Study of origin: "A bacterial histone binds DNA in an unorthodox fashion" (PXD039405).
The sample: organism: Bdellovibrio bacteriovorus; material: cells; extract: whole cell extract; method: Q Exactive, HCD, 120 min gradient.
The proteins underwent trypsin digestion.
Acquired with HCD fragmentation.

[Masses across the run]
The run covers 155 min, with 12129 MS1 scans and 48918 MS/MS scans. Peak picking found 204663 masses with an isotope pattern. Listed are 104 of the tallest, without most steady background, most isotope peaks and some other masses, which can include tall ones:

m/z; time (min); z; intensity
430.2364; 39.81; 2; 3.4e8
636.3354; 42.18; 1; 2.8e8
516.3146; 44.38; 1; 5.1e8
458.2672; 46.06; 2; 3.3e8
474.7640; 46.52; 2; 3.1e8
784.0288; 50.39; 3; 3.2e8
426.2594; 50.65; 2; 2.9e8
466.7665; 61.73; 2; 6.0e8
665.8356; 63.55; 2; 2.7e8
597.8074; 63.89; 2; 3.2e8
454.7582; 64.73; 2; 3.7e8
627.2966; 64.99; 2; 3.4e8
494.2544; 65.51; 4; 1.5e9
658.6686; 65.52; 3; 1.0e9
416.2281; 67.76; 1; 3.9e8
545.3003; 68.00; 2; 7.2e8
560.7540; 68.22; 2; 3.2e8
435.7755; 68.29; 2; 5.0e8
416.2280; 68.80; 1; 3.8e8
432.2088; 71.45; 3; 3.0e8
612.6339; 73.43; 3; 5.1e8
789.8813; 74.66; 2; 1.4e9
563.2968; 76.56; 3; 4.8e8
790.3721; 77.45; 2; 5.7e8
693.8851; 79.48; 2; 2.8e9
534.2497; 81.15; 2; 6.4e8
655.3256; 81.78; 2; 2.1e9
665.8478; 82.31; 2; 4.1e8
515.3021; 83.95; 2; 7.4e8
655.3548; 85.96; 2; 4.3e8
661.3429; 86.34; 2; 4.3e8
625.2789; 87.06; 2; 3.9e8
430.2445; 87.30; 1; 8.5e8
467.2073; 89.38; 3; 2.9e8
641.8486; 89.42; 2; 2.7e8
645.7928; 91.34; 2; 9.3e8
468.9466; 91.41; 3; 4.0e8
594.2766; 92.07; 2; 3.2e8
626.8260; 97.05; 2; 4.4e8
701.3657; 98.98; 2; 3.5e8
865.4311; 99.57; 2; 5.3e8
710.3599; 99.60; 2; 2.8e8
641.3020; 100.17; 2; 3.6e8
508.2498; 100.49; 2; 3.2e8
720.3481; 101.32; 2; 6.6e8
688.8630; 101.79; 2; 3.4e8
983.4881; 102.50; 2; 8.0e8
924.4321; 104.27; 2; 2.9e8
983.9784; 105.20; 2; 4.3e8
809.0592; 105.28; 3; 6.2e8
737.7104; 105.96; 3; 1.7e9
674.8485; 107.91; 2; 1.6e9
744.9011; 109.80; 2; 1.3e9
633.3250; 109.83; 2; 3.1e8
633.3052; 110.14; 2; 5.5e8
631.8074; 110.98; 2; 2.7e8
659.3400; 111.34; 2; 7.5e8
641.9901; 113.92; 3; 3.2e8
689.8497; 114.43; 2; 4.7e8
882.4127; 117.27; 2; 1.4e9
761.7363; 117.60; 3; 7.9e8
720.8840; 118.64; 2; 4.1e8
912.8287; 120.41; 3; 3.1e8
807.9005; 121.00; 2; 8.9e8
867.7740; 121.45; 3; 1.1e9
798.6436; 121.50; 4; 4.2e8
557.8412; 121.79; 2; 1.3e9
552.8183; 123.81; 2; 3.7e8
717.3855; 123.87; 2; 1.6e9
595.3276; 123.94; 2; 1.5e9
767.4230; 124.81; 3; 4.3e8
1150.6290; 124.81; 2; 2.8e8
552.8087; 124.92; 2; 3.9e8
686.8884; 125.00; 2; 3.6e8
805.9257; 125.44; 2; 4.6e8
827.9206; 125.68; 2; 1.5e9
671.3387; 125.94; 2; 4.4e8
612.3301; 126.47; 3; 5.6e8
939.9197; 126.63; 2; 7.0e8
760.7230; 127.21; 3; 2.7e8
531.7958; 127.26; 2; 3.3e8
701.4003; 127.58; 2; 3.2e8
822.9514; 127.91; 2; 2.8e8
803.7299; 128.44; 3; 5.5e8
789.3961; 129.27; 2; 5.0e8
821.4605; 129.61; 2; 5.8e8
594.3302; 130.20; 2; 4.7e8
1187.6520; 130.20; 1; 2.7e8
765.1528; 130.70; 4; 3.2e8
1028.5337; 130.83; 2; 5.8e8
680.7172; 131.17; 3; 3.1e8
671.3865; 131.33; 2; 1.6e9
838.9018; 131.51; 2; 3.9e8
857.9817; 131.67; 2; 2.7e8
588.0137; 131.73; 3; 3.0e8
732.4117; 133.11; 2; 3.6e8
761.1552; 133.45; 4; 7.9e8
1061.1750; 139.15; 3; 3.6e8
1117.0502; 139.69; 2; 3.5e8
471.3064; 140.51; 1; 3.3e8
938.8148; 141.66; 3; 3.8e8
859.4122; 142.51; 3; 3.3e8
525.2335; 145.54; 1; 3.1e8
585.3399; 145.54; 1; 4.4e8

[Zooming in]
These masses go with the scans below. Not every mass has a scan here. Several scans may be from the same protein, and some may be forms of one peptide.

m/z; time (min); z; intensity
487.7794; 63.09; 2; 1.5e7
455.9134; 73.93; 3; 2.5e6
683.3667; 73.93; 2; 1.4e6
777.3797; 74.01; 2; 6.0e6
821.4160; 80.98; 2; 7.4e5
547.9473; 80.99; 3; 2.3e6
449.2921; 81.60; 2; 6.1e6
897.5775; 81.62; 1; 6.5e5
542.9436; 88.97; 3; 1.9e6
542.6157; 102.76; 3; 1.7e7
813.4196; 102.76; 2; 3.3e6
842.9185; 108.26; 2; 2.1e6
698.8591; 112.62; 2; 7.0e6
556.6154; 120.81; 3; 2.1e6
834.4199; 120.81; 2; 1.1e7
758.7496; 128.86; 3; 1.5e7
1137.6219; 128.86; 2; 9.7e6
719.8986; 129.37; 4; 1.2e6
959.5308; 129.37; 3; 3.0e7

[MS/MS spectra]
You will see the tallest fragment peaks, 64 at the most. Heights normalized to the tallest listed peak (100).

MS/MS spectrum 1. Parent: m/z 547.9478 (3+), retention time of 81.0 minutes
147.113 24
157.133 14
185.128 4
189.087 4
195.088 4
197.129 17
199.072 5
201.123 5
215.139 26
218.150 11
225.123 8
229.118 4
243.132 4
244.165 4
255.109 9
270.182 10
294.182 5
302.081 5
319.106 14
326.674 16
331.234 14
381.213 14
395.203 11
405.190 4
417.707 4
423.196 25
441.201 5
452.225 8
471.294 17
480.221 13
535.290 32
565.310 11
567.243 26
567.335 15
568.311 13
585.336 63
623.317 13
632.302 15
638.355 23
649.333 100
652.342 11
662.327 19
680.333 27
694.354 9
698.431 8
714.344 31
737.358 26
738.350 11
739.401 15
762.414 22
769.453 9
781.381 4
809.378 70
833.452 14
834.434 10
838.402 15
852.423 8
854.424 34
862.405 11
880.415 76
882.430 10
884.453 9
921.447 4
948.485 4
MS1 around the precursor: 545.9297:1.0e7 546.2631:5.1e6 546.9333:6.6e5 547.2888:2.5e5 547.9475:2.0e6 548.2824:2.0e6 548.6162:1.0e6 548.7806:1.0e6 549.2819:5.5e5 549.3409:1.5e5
Annotated peaks: y1 +K (147.11), y2 +A (218.15), y3 +L (331.23), y5 +GM[Oxidation] (535.29), y6 +N (649.33), y7 +I (762.41), y8 +A (833.45), b4 (423.20), b5 +G (480.22), b6 +S (567.24), b7 +L (680.33), b8 +E (809.38), b8++ (405.19), b9 +A (880.42), y2-NH3 (201.12), y5-CH4SO (471.29), y6-CH4SO (585.34), y6-NH3 (632.30), y8-CH4SO (769.45), b7-H2O (662.33), b9-H2O (862.41), a4 (395.20), a5 (452.23), a7 (652.34), a8 (781.38), a9 (852.42), AI-CO internal (157.13), AI internal (185.13), HG internal (195.09), LE-CO internal (215.14), LE-H2O internal (225.12), LE internal (243.13), NGM[Oxidation] internal (319.11)
Best candidate: ADVHGSLEAINGM[Oxidation]LAK
Conf.: very high, 99%
Not ruled out: n/a
Source protein: Translation initiation factor IF-2 (infB, Q6MMS6)

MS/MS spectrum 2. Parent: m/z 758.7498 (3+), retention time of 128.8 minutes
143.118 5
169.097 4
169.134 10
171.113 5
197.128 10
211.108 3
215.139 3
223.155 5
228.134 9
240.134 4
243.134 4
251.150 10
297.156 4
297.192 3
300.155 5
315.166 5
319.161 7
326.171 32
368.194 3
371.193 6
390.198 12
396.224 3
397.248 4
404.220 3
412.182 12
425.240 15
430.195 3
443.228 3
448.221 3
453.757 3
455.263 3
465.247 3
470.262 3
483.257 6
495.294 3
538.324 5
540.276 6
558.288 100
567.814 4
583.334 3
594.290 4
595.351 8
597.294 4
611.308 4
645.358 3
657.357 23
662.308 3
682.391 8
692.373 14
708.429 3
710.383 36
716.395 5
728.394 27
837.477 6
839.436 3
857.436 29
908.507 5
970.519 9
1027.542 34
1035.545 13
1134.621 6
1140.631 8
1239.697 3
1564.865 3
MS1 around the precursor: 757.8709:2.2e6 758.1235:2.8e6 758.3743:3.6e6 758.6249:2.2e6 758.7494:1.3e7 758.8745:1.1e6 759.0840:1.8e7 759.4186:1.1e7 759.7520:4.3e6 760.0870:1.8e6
Annotated peaks: y3 +GDK (319.16), y4 +A (390.20), y6 +PA (558.29), y7 +V (657.36), y8 +A (728.39), y9 +E (857.44), y10 +L (970.52), y11 +G (1027.54), y12 +L (1140.63), y13 +V (1239.70), y16 +PVE (1564.87), b2 +VQ (228.13), b3 +S (315.17), b5 +AG (443.23), b6 +P (540.28), b7 +G (597.29), b8 +I (710.38), b11 +PVE (1035.55), b12 +V (1134.62), y9-H2O (839.44), b2-NH3 (211.11), b3-H2O (297.16), b4-H2O (368.19), b8-H2O (692.37), a8 (682.39), GI-CO internal (143.12), PA internal (169.10), PV-CO internal (169.13), GI internal (171.11), PV internal (197.13), LE-CO internal (215.14), PAA internal (240.13), LE internal (243.13), GLE internal (300.16), PVE internal (326.17), GLEA internal (371.19), PAAGD internal (412.18), PVEV internal (425.24), PVEVL internal (538.32)
Best candidate: VQSAGPGIPVEVLGLEAVPAAGDK
Conf.: very high, 99%
Not ruled out: n/a
Source protein: Translation initiation factor IF-2 (infB, Q6MMS6)

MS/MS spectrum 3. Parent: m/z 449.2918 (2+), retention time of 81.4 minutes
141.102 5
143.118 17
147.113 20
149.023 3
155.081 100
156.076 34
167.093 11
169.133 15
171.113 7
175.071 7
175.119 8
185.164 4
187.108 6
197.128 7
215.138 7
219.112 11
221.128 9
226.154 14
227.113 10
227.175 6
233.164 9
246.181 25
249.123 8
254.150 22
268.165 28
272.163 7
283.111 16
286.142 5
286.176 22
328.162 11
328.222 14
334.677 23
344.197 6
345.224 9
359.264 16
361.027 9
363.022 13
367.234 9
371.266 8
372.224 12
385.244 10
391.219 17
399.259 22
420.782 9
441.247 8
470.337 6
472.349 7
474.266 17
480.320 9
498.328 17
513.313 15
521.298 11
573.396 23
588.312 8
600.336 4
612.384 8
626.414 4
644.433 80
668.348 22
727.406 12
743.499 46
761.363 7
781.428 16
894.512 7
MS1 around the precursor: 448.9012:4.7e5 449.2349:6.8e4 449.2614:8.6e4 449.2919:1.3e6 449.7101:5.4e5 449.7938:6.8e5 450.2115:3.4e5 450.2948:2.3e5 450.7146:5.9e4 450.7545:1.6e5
Annotated peaks: y1 +K (147.11), y2 +V (246.18), y3 +L (359.26), y4 +L (472.35), y5 +T (573.40), y6 +A (644.43), y7 +V (743.50), y8++ +P (420.78), b2 +GP (155.08), b3 +V (254.15), a3 (226.15), PVA internal (268.17), ATL internal (286.18), TLL internal (328.22), VATL internal (385.24), ATLL internal (399.26)
Best candidate: GPVATLLVK
Conf.: very high, 99%
Not ruled out: n/a
Source protein: Translation initiation factor IF-2 (infB, Q6MMS6)

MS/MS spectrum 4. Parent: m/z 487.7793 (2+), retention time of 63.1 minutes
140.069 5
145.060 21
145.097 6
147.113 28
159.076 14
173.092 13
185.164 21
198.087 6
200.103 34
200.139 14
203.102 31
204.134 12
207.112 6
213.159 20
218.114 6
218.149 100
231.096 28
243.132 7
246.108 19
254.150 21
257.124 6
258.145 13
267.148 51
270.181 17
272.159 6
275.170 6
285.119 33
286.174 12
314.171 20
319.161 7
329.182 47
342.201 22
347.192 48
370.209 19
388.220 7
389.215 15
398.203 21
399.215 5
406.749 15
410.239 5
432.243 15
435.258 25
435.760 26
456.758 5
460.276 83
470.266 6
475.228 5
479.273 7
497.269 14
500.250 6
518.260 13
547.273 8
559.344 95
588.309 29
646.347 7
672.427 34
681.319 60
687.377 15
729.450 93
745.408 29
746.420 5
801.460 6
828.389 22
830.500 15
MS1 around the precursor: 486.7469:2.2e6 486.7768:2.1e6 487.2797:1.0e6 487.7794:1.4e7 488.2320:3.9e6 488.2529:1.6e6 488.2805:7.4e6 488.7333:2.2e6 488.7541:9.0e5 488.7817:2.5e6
Annotated peaks: y1 +K (147.11), y2 +A (218.15), y3 +E (347.19), y4 +I (460.28), y5 +V (559.34), y6 +L (672.43), y7 +G (729.45), y8 +T (830.50), b2 +SG (145.06), b3 +T (246.11), y2-H2O (200.14), y3-H2O (329.18), y8-H2O++ (406.75), y9-H2O++ (435.26), b4-H2O (285.12), b5-H2O (398.20), b6-H2O (497.27), a3 (218.11), GT internal (159.08), LV-CO internal (185.16), LV internal (213.16), IE internal (243.13), TGL-H2O internal (254.15), GLV internal (270.18), TGL internal (272.16), IEA internal (314.17), VIE internal (342.20), y9-H2O++ 13C (435.76)
Best candidate: SGTGLVIEAK
Conf.: low, 50%
Not ruled out: SGTGIVIEAK [low, 50%]
Source protein: Translation initiation factor IF-2 (infB, Q6MMS6)
Looks chimeric with: TEVVDIDGK [z=2] - y2 (204.13), b2 (231.10), y3 (319.16), y4 (432.24), y5 (547.27), y7 (745.41)

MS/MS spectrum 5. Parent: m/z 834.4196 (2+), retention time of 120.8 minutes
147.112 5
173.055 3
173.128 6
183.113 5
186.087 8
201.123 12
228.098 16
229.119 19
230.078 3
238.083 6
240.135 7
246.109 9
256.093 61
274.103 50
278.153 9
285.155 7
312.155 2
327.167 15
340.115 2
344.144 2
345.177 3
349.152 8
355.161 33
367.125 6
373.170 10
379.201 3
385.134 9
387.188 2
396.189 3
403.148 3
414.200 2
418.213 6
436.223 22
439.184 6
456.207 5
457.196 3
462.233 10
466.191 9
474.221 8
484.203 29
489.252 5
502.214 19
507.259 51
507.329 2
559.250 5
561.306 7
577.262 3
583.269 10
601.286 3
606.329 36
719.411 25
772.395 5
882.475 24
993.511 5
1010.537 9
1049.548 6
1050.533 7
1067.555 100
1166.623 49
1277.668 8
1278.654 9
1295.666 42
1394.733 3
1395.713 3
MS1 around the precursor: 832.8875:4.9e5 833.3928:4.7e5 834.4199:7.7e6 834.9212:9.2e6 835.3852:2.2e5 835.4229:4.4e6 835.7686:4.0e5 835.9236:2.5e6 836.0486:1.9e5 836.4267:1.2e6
Annotated peaks: y1 +K (147.11), y2 +M (278.15), y3 +T (379.20), y4 +G (436.22), y5 +A (507.26), y6 +V (606.33), y7 +I (719.41), y8 +Y (882.48), y9 +Q (1010.54), y10 +G (1067.56), y11 +V (1166.62), y12 +E (1295.67), y13 +V (1394.73), b2 +DG (173.06), b3 +T (274.10), b4 +V (373.17), b5 +E (502.21), b6 +V (601.29), y4-H2O (418.21), y5-H2O (489.25), y9-NH3 (993.51), y10-H2O (1049.55), y10-NH3 (1050.53), b3-H2O (256.09), b4-H2O (355.16), b5-H2O (484.20), b6-H2O (583.27), a3 (246.11), a4 (345.18), a5 (474.22), TV-CO internal (173.13), TV-H2O internal (183.11), GQ internal (186.09), TV internal (201.12), VE internal (229.12), VGQ internal (285.16), GQY internal (349.15), GTVE internal (387.19), EVGQ internal (414.20), GQYI internal (462.23)
Best candidate: DGTVEVGQYIVAGTMK
Conf.: very high, 99%
Not ruled out: n/a
Source protein: Translation initiation factor IF-2 (infB, Q6MMS6)

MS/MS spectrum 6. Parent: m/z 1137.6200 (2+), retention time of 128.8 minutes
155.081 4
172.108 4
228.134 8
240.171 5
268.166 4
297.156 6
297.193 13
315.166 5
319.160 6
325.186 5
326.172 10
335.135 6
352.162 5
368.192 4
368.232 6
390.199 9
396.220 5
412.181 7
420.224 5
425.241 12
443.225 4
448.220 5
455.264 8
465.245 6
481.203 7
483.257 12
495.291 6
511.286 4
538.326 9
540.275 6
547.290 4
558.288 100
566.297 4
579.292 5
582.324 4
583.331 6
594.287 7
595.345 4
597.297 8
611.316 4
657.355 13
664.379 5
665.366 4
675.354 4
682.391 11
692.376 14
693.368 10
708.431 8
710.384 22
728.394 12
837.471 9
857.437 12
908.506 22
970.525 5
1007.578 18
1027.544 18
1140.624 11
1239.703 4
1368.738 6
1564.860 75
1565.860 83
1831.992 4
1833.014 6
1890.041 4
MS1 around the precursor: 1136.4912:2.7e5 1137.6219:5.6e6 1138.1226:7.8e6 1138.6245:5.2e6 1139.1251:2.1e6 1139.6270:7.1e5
Same neutral mass as scan 2, in a different charge state and at about the same time. Recurring here: that scan's y7, y8, y9, y10, y11, y12, y13 and y16.
Annotated peaks: y3 +GDK (319.16), y4 +A (390.20), y6 +PA (558.29), y7 +V (657.36), y8 +A (728.39), y9 +E (857.44), y10 +L (970.53), y11 +G (1027.54), y12 +L (1140.62), y13 +V (1239.70), y14 +E (1368.74), y16 +PV (1564.86), b2 +VQ (228.13), b3 +S (315.17), b5 +AG (443.23), b6 +P (540.28), b7 +G (597.30), b8 +I (710.38), b3-H2O (297.16), b4-H2O (368.19), b7-H2O (579.29), b8-H2O (692.38), a8 (682.39), GP internal (155.08), PGI internal (268.17), GPGI internal (325.19), PVE internal (326.17), PAAGD internal (412.18), PVEV internal (425.24), PVEVL internal (538.33), PVEVLG internal (595.35), y16 13C (1565.86)
Best candidate: VQSAGPGIPVEVLGLEAVPAAGDK
Conf.: very high, 99%
Not ruled out: n/a
Source protein: Translation initiation factor IF-2 (infB, Q6MMS6)

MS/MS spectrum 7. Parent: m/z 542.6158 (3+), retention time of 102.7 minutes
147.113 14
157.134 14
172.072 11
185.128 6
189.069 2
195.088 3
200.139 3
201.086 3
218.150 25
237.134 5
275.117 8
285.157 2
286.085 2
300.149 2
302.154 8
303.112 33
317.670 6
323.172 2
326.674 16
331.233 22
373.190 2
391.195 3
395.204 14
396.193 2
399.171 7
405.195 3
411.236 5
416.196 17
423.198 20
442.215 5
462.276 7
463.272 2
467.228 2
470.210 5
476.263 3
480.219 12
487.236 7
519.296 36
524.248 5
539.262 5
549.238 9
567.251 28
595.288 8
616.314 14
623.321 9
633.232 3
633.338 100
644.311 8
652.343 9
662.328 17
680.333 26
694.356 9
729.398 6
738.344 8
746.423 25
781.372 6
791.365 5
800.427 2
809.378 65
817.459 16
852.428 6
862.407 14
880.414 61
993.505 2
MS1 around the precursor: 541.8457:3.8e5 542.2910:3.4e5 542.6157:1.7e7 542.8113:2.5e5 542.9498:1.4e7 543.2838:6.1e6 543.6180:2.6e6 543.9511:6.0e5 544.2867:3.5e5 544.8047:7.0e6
Compared with scan 1, the neutral mass is about 16.00 Da lighter. The peaks in common include scan 1's b6, b7, b8, b8++, b9, y1, y2 and y3. Moved by the same mass: scan 1's y5 to 519.30, y6 to 633.34, y7 to 746.42, y8 to 817.46.
Annotated peaks: y1 +K (147.11), y2 +A (218.15), y3 +L (331.23), y4 +M (462.28), y5 +G (519.30), y6 +N (633.34), y7 +I (746.42), y8 +A (817.46), b4 (423.20), b5 +G (480.22), b6 +S (567.25), b7 +L (680.33), b8 +E (809.38), b8++ (405.20), b9 +A (880.41), b10 +I (993.51), y2-H2O (200.14), y6-NH3 (616.31), y7-NH3 (729.40), y8-NH3 (800.43), b6-H2O (549.24), b7-H2O (662.33), b8-H2O (791.37), b9-H2O (862.41), a4 (395.20), a7 (652.34), AI-CO internal (157.13), NG internal (172.07), AI internal (185.13), GM internal (189.07), HG internal (195.09), EA internal (201.09), VH internal (237.13), ING internal (285.16), GML internal (302.15), NGM internal (303.11), GMLA internal (373.19), INGM internal (416.20)
Best candidate: ADVHGSLEAINGMLAK
Conf.: very high, 99%
Not ruled out: n/a
Source protein: Translation initiation factor IF-2 (infB, Q6MMS6)

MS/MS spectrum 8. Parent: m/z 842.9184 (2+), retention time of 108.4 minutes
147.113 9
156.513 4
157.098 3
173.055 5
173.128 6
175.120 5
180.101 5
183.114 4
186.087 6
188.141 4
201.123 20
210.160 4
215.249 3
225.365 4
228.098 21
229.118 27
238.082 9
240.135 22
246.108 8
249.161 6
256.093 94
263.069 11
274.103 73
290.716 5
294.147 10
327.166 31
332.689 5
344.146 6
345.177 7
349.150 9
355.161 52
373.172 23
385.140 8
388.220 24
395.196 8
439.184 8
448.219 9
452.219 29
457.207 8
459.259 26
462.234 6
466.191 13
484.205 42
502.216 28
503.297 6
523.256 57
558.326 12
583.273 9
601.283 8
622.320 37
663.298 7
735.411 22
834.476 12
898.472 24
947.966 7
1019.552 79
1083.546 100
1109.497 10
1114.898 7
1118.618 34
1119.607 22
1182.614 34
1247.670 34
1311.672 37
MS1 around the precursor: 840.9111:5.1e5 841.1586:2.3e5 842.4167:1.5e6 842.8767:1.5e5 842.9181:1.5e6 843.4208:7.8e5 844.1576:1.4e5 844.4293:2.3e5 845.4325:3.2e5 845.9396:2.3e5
Annotated peaks: y1 +K (147.11), y2 +M[Oxidation] (294.15), y3 +T (395.20), y4 +G (452.22), y5 +A (523.26), y6 +V (622.32), y7 +I (735.41), y8 +Y (898.47), y10 +GQ (1083.55), y11 +V (1182.61), y12 +E (1311.67), b2 +DG (173.06), b3 +T (274.10), b4 +V (373.17), b5 +E (502.22), b6 +V (601.28), y4-CH4SO (388.22), y5-CH4SO (459.26), y6-CH4SO (558.33), y8-CH4SO (834.48), y10-CH4SO (1019.55), y11-CH4SO (1118.62), y12-CH4SO (1247.67), b3-H2O (256.09), b4-H2O (355.16), b5-H2O (484.21), b6-H2O (583.27), a3 (246.11), a4 (345.18), VG internal (157.10), TV-CO internal (173.13), TV-H2O internal (183.11), GQ internal (186.09), TV internal (201.12), VE internal (229.12), GQY internal (349.15), VGQY internal (448.22), GQYI internal (462.23)
Best candidate: DGTVEVGQYIVAGTM[Oxidation]K picked at isotope +1
Conf.: very high, 99%
Not ruled out: n/a
Source protein: Translation initiation factor IF-2 (infB, Q6MMS6)

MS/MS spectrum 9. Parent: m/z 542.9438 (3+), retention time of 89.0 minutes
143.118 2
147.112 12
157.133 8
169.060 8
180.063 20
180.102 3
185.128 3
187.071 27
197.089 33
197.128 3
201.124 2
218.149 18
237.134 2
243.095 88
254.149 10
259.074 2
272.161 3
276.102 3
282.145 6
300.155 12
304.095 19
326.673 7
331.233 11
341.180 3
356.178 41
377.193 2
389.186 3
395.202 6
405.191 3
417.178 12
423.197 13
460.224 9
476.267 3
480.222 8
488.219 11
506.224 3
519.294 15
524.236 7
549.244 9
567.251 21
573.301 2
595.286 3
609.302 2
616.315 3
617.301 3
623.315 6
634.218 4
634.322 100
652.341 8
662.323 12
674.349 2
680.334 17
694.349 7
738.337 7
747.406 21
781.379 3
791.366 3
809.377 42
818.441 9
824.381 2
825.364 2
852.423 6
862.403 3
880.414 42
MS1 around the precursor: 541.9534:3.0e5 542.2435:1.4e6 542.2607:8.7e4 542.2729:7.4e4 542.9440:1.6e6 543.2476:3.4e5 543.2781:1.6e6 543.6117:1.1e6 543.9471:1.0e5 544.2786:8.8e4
Relative to scan 7, the neutral mass is about 0.98 Da heavier. Recurring here: that scan's b7, b8, b8++, b9, y1, y2, y3 and y5. Shifted by that mass: scan 7's y6 to 634.32, y7 to 747.41, y8 to 818.44.
Annotated peaks: y1 +K (147.11), y2 +A (218.15), y3 +L (331.23), y5 +GM (519.29), y6 +N[Deamidated] (634.32), y7 +I (747.41), y8 +A (818.44), b2 +AD (187.07), b4 +VH (423.20), b5 +G (480.22), b6 +S (567.25), b7 +L (680.33), b8 +E (809.38), b8++ (405.19), b9 +A (880.41), y2-NH3 (201.12), b2-H2O (169.06), b6-H2O (549.24), b7-H2O (662.32), b8-H2O (791.37), b9-H2O (862.40), a4 (395.20), a7 (652.34), a8 (781.38), a9 (852.42), AI-CO internal (157.13), AI internal (185.13), VH internal (237.13), AIN[Deamidated] internal (300.16), N[Deamidated]GM internal (304.10), IN[Deamidated]GM internal (417.18)
Best candidate: ADVHGSLEAIN[Deamidated]GMLAK
Conf.: very high, 99%
Not ruled out: n/a
Source protein: Translation initiation factor IF-2 (infB, Q6MMS6)

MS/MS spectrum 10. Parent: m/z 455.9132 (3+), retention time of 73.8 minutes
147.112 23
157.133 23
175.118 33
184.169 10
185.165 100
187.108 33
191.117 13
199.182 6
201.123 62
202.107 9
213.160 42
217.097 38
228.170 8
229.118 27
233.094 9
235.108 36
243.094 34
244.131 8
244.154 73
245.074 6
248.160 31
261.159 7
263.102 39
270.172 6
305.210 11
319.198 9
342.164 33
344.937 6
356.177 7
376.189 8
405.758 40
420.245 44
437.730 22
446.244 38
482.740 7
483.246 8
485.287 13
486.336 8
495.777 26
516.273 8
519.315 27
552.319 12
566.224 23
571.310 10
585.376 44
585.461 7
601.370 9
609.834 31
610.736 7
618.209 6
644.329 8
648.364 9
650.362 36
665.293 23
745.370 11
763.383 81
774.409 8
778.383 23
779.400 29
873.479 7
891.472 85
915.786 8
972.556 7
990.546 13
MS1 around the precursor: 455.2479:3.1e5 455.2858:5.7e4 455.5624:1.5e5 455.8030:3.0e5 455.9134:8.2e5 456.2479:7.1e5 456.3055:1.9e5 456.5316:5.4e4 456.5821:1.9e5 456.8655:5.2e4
Annotated peaks: y1 +K (147.11), y2 +T (248.16), y3 +A (319.20), y4 +T (420.25), y5 +V (519.32), y7 +DE (763.38), y8 +K (891.47), y8++ (446.24), y9 +V (990.55), y9++ (495.78), y10++ +I (552.32), y11++ +D (609.83), b2 +FD (263.10), b3 +I (376.19), y7-H2O (745.37), y8-NH3++ (437.73), a2 (235.11)
Best candidate: FDIVKDEVTATK
Conf.: very high, 99%
Not ruled out: n/a
Source protein: Translation initiation factor IF-2 (infB, Q6MMS6)

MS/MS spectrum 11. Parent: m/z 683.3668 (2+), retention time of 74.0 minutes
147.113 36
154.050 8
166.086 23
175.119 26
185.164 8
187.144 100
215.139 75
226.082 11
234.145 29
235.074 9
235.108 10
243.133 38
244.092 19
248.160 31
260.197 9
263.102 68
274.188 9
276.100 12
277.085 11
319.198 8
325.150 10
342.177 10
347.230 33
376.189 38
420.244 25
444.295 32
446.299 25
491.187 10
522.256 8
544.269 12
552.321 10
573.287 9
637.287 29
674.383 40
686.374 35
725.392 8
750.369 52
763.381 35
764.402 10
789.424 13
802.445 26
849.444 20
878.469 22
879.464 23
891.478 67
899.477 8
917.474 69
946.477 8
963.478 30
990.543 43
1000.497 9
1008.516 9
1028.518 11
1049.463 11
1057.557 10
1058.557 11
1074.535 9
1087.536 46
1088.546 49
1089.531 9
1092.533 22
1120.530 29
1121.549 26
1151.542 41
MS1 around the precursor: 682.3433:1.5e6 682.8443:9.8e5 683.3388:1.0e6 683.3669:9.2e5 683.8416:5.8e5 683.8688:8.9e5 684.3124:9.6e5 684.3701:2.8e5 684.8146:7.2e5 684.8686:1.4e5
Same neutral mass as scan 10, at another charge and at about the same time. The peaks in common include that scan's y1, y2, y3, y4, y7, y8, y9 and y10++.
Annotated peaks: y1 +K (147.11), y2 +T (248.16), y3 +A (319.20), y4 +T (420.24), y7 +DEV (763.38), y8 +K (891.48), y9 +V (990.54), y10++ +I (552.32), b2 +FD (263.10), b3 +I (376.19), b8 (946.48), a2 (235.11)
Best candidate: FDIVKDEVTATK
Conf.: very high, 99%
Not ruled out: n/a
Source protein: Translation initiation factor IF-2 (infB, Q6MMS6)
Looks chimeric with: GAM[Oxidation]ENVIDM[Oxidation]DLK [z=2] - y2 (260.20), b3 (276.10), y4 (522.26), y5 (637.29), y6 (750.37), y8 (963.48)

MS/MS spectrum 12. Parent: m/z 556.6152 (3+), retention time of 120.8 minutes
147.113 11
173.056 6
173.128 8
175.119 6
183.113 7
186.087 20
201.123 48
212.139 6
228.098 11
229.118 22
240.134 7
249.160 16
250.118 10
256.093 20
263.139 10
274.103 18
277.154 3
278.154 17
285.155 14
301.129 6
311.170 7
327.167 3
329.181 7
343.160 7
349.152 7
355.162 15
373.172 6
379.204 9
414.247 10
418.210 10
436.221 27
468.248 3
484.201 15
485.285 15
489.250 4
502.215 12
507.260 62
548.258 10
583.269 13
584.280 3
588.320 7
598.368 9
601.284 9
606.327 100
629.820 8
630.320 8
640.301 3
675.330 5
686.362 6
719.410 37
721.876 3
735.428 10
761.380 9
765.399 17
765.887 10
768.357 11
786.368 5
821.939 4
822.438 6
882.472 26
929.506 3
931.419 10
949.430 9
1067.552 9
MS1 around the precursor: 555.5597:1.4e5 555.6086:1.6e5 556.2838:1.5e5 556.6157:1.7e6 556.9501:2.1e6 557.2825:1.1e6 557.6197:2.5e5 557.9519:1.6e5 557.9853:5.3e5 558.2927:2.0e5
Same neutral mass as scan 5, in a different charge state and at about the same time. Recurring here: that scan's y2, y3, y4, y5, y6, y7, y8 and y10.
Annotated peaks: y1 +K (147.11), y2 +M (278.15), y3 +T (379.20), y4 +G (436.22), y5 +A (507.26), y6 +V (606.33), y7 +I (719.41), y8 +Y (882.47), y10 +GQ (1067.55), b2 +DG (173.06), b3 +T (274.10), b4 +V (373.17), b5 +E (502.22), b6 +V (601.28), b8 +GQ (786.37), b9 +Y (949.43), y4-H2O (418.21), y5-H2O (489.25), y6-H2O (588.32), b3-H2O (256.09), b4-H2O (355.16), b5-H2O (484.20), b6-H2O (583.27), b7-H2O (640.30), b8-H2O (768.36), b9-H2O (931.42), TV-CO internal (173.13), TV-H2O internal (183.11), GQ internal (186.09), TV internal (201.12), VE internal (229.12), YI-CO internal (249.16), YI internal (277.15), VGQ internal (285.16), VAGT internal (329.18), GQY internal (349.15)
Best candidate: DGTVEVGQYIVAGTMK
Conf.: very high, 99%
Not ruled out: n/a
Source protein: Translation initiation factor IF-2 (infB, Q6MMS6)

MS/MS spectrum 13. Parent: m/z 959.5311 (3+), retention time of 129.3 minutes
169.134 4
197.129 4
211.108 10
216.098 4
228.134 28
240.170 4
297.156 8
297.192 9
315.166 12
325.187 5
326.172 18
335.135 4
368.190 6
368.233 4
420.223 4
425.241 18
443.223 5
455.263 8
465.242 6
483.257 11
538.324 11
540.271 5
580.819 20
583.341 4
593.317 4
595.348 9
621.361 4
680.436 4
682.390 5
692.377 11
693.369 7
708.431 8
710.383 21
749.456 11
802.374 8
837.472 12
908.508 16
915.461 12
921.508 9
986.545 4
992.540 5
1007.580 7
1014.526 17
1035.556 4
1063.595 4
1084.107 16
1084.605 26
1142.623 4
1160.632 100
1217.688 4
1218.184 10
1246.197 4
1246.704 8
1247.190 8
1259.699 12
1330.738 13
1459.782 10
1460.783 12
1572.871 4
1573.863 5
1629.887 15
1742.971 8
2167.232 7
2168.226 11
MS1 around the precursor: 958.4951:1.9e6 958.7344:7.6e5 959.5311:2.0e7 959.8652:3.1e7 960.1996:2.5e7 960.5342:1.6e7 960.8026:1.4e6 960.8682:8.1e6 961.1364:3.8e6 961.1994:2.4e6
Relative to scan 2, the neutral mass is about 602.34 Da heavier. Recurring here: that scan's b2, b3, b5, b8 and b11. Shifted by that mass: that scan's y3 to 921.51 (y8 here), y4 to 992.54 (y9 here), y6 to 1160.63 (y11 here), y7 to 1259.70 (y12 here), y8 to 1330.74 (y13 here).
Annotated peaks: y5 (621.36), y6 +K (749.46), y8 +GD (921.51), y9 +A (992.54), y11 +PA (1160.63), y11++ (580.82), y12 +V (1259.70), y13 +A (1330.74), y14 +E (1459.78), y15 +L (1572.87), y16 +G (1629.89), y17 +L (1742.97), y21++ (1084.11), y24++ +PGI (1217.69), y25++ +G (1246.20), b2 +VQ (228.13), b3 +S (315.17), b5 +AG (443.22), b8 +PGI (710.38), b11 +PVE (1035.56), y11-H2O (1142.62), b2-NH3 (211.11), b3-H2O (297.16), b4-H2O (368.19), b8-H2O (692.38), a8 (682.39), PV-CO internal (169.13), PV internal (197.13), QS internal (216.10), GPGI internal (325.19), PVE internal (326.17), PVEV internal (425.24), PVEVL internal (538.32), PVEVLG internal (595.35), y21++ 13C (1084.61), y24++ 13C (1218.18), y25++ 13C (1246.70), y14 13C (1460.78), y15 13C (1573.86)
Best candidate: VQSAGPGIPVEVLGLEAVPAAGDKFDIVK
Conf.: very high, 99%
Not ruled out: n/a
Source protein: Translation initiation factor IF-2 (infB, Q6MMS6)

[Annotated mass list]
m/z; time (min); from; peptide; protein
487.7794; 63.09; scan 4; SGTGLVIEAK (I or L uncertain); infB
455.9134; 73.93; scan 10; FDIVKDEVTATK; infB
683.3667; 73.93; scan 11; FDIVKDEVTATK; infB
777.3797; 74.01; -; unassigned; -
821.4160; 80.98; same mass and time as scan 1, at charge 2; ADVHGSLEAINGM[Oxidation]LAK; infB
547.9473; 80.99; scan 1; ADVHGSLEAINGM[Oxidation]LAK; infB
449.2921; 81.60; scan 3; GPVATLLVK; infB
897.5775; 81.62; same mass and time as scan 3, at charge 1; GPVATLLVK; infB
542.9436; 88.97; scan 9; ADVHGSLEAIN[Deamidated]GMLAK; infB
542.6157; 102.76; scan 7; ADVHGSLEAINGMLAK; infB
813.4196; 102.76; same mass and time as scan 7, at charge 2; ADVHGSLEAINGMLAK; infB
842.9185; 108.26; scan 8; DGTVEVGQYIVAGTM[Oxidation]K picked at isotope +1; infB
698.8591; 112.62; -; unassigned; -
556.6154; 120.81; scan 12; DGTVEVGQYIVAGTMK; infB
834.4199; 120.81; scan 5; DGTVEVGQYIVAGTMK; infB
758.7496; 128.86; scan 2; VQSAGPGIPVEVLGLEAVPAAGDK; infB
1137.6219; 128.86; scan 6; VQSAGPGIPVEVLGLEAVPAAGDK; infB
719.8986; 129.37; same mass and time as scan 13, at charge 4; VQSAGPGIPVEVLGLEAVPAAGDKFDIVK; infB
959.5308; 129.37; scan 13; VQSAGPGIPVEVLGLEAVPAAGDKFDIVK; infB

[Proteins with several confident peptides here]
- Scans 1, 2, 3, 4, 5, 6, 7, 8, 9, 10, 11, 12 and 13: 7 peptides of Translation initiation factor IF-2 (infB, Q6MMS6). These scans cover residues 645-654, 660-684, 698-733 and 776-791 of its 975 residues.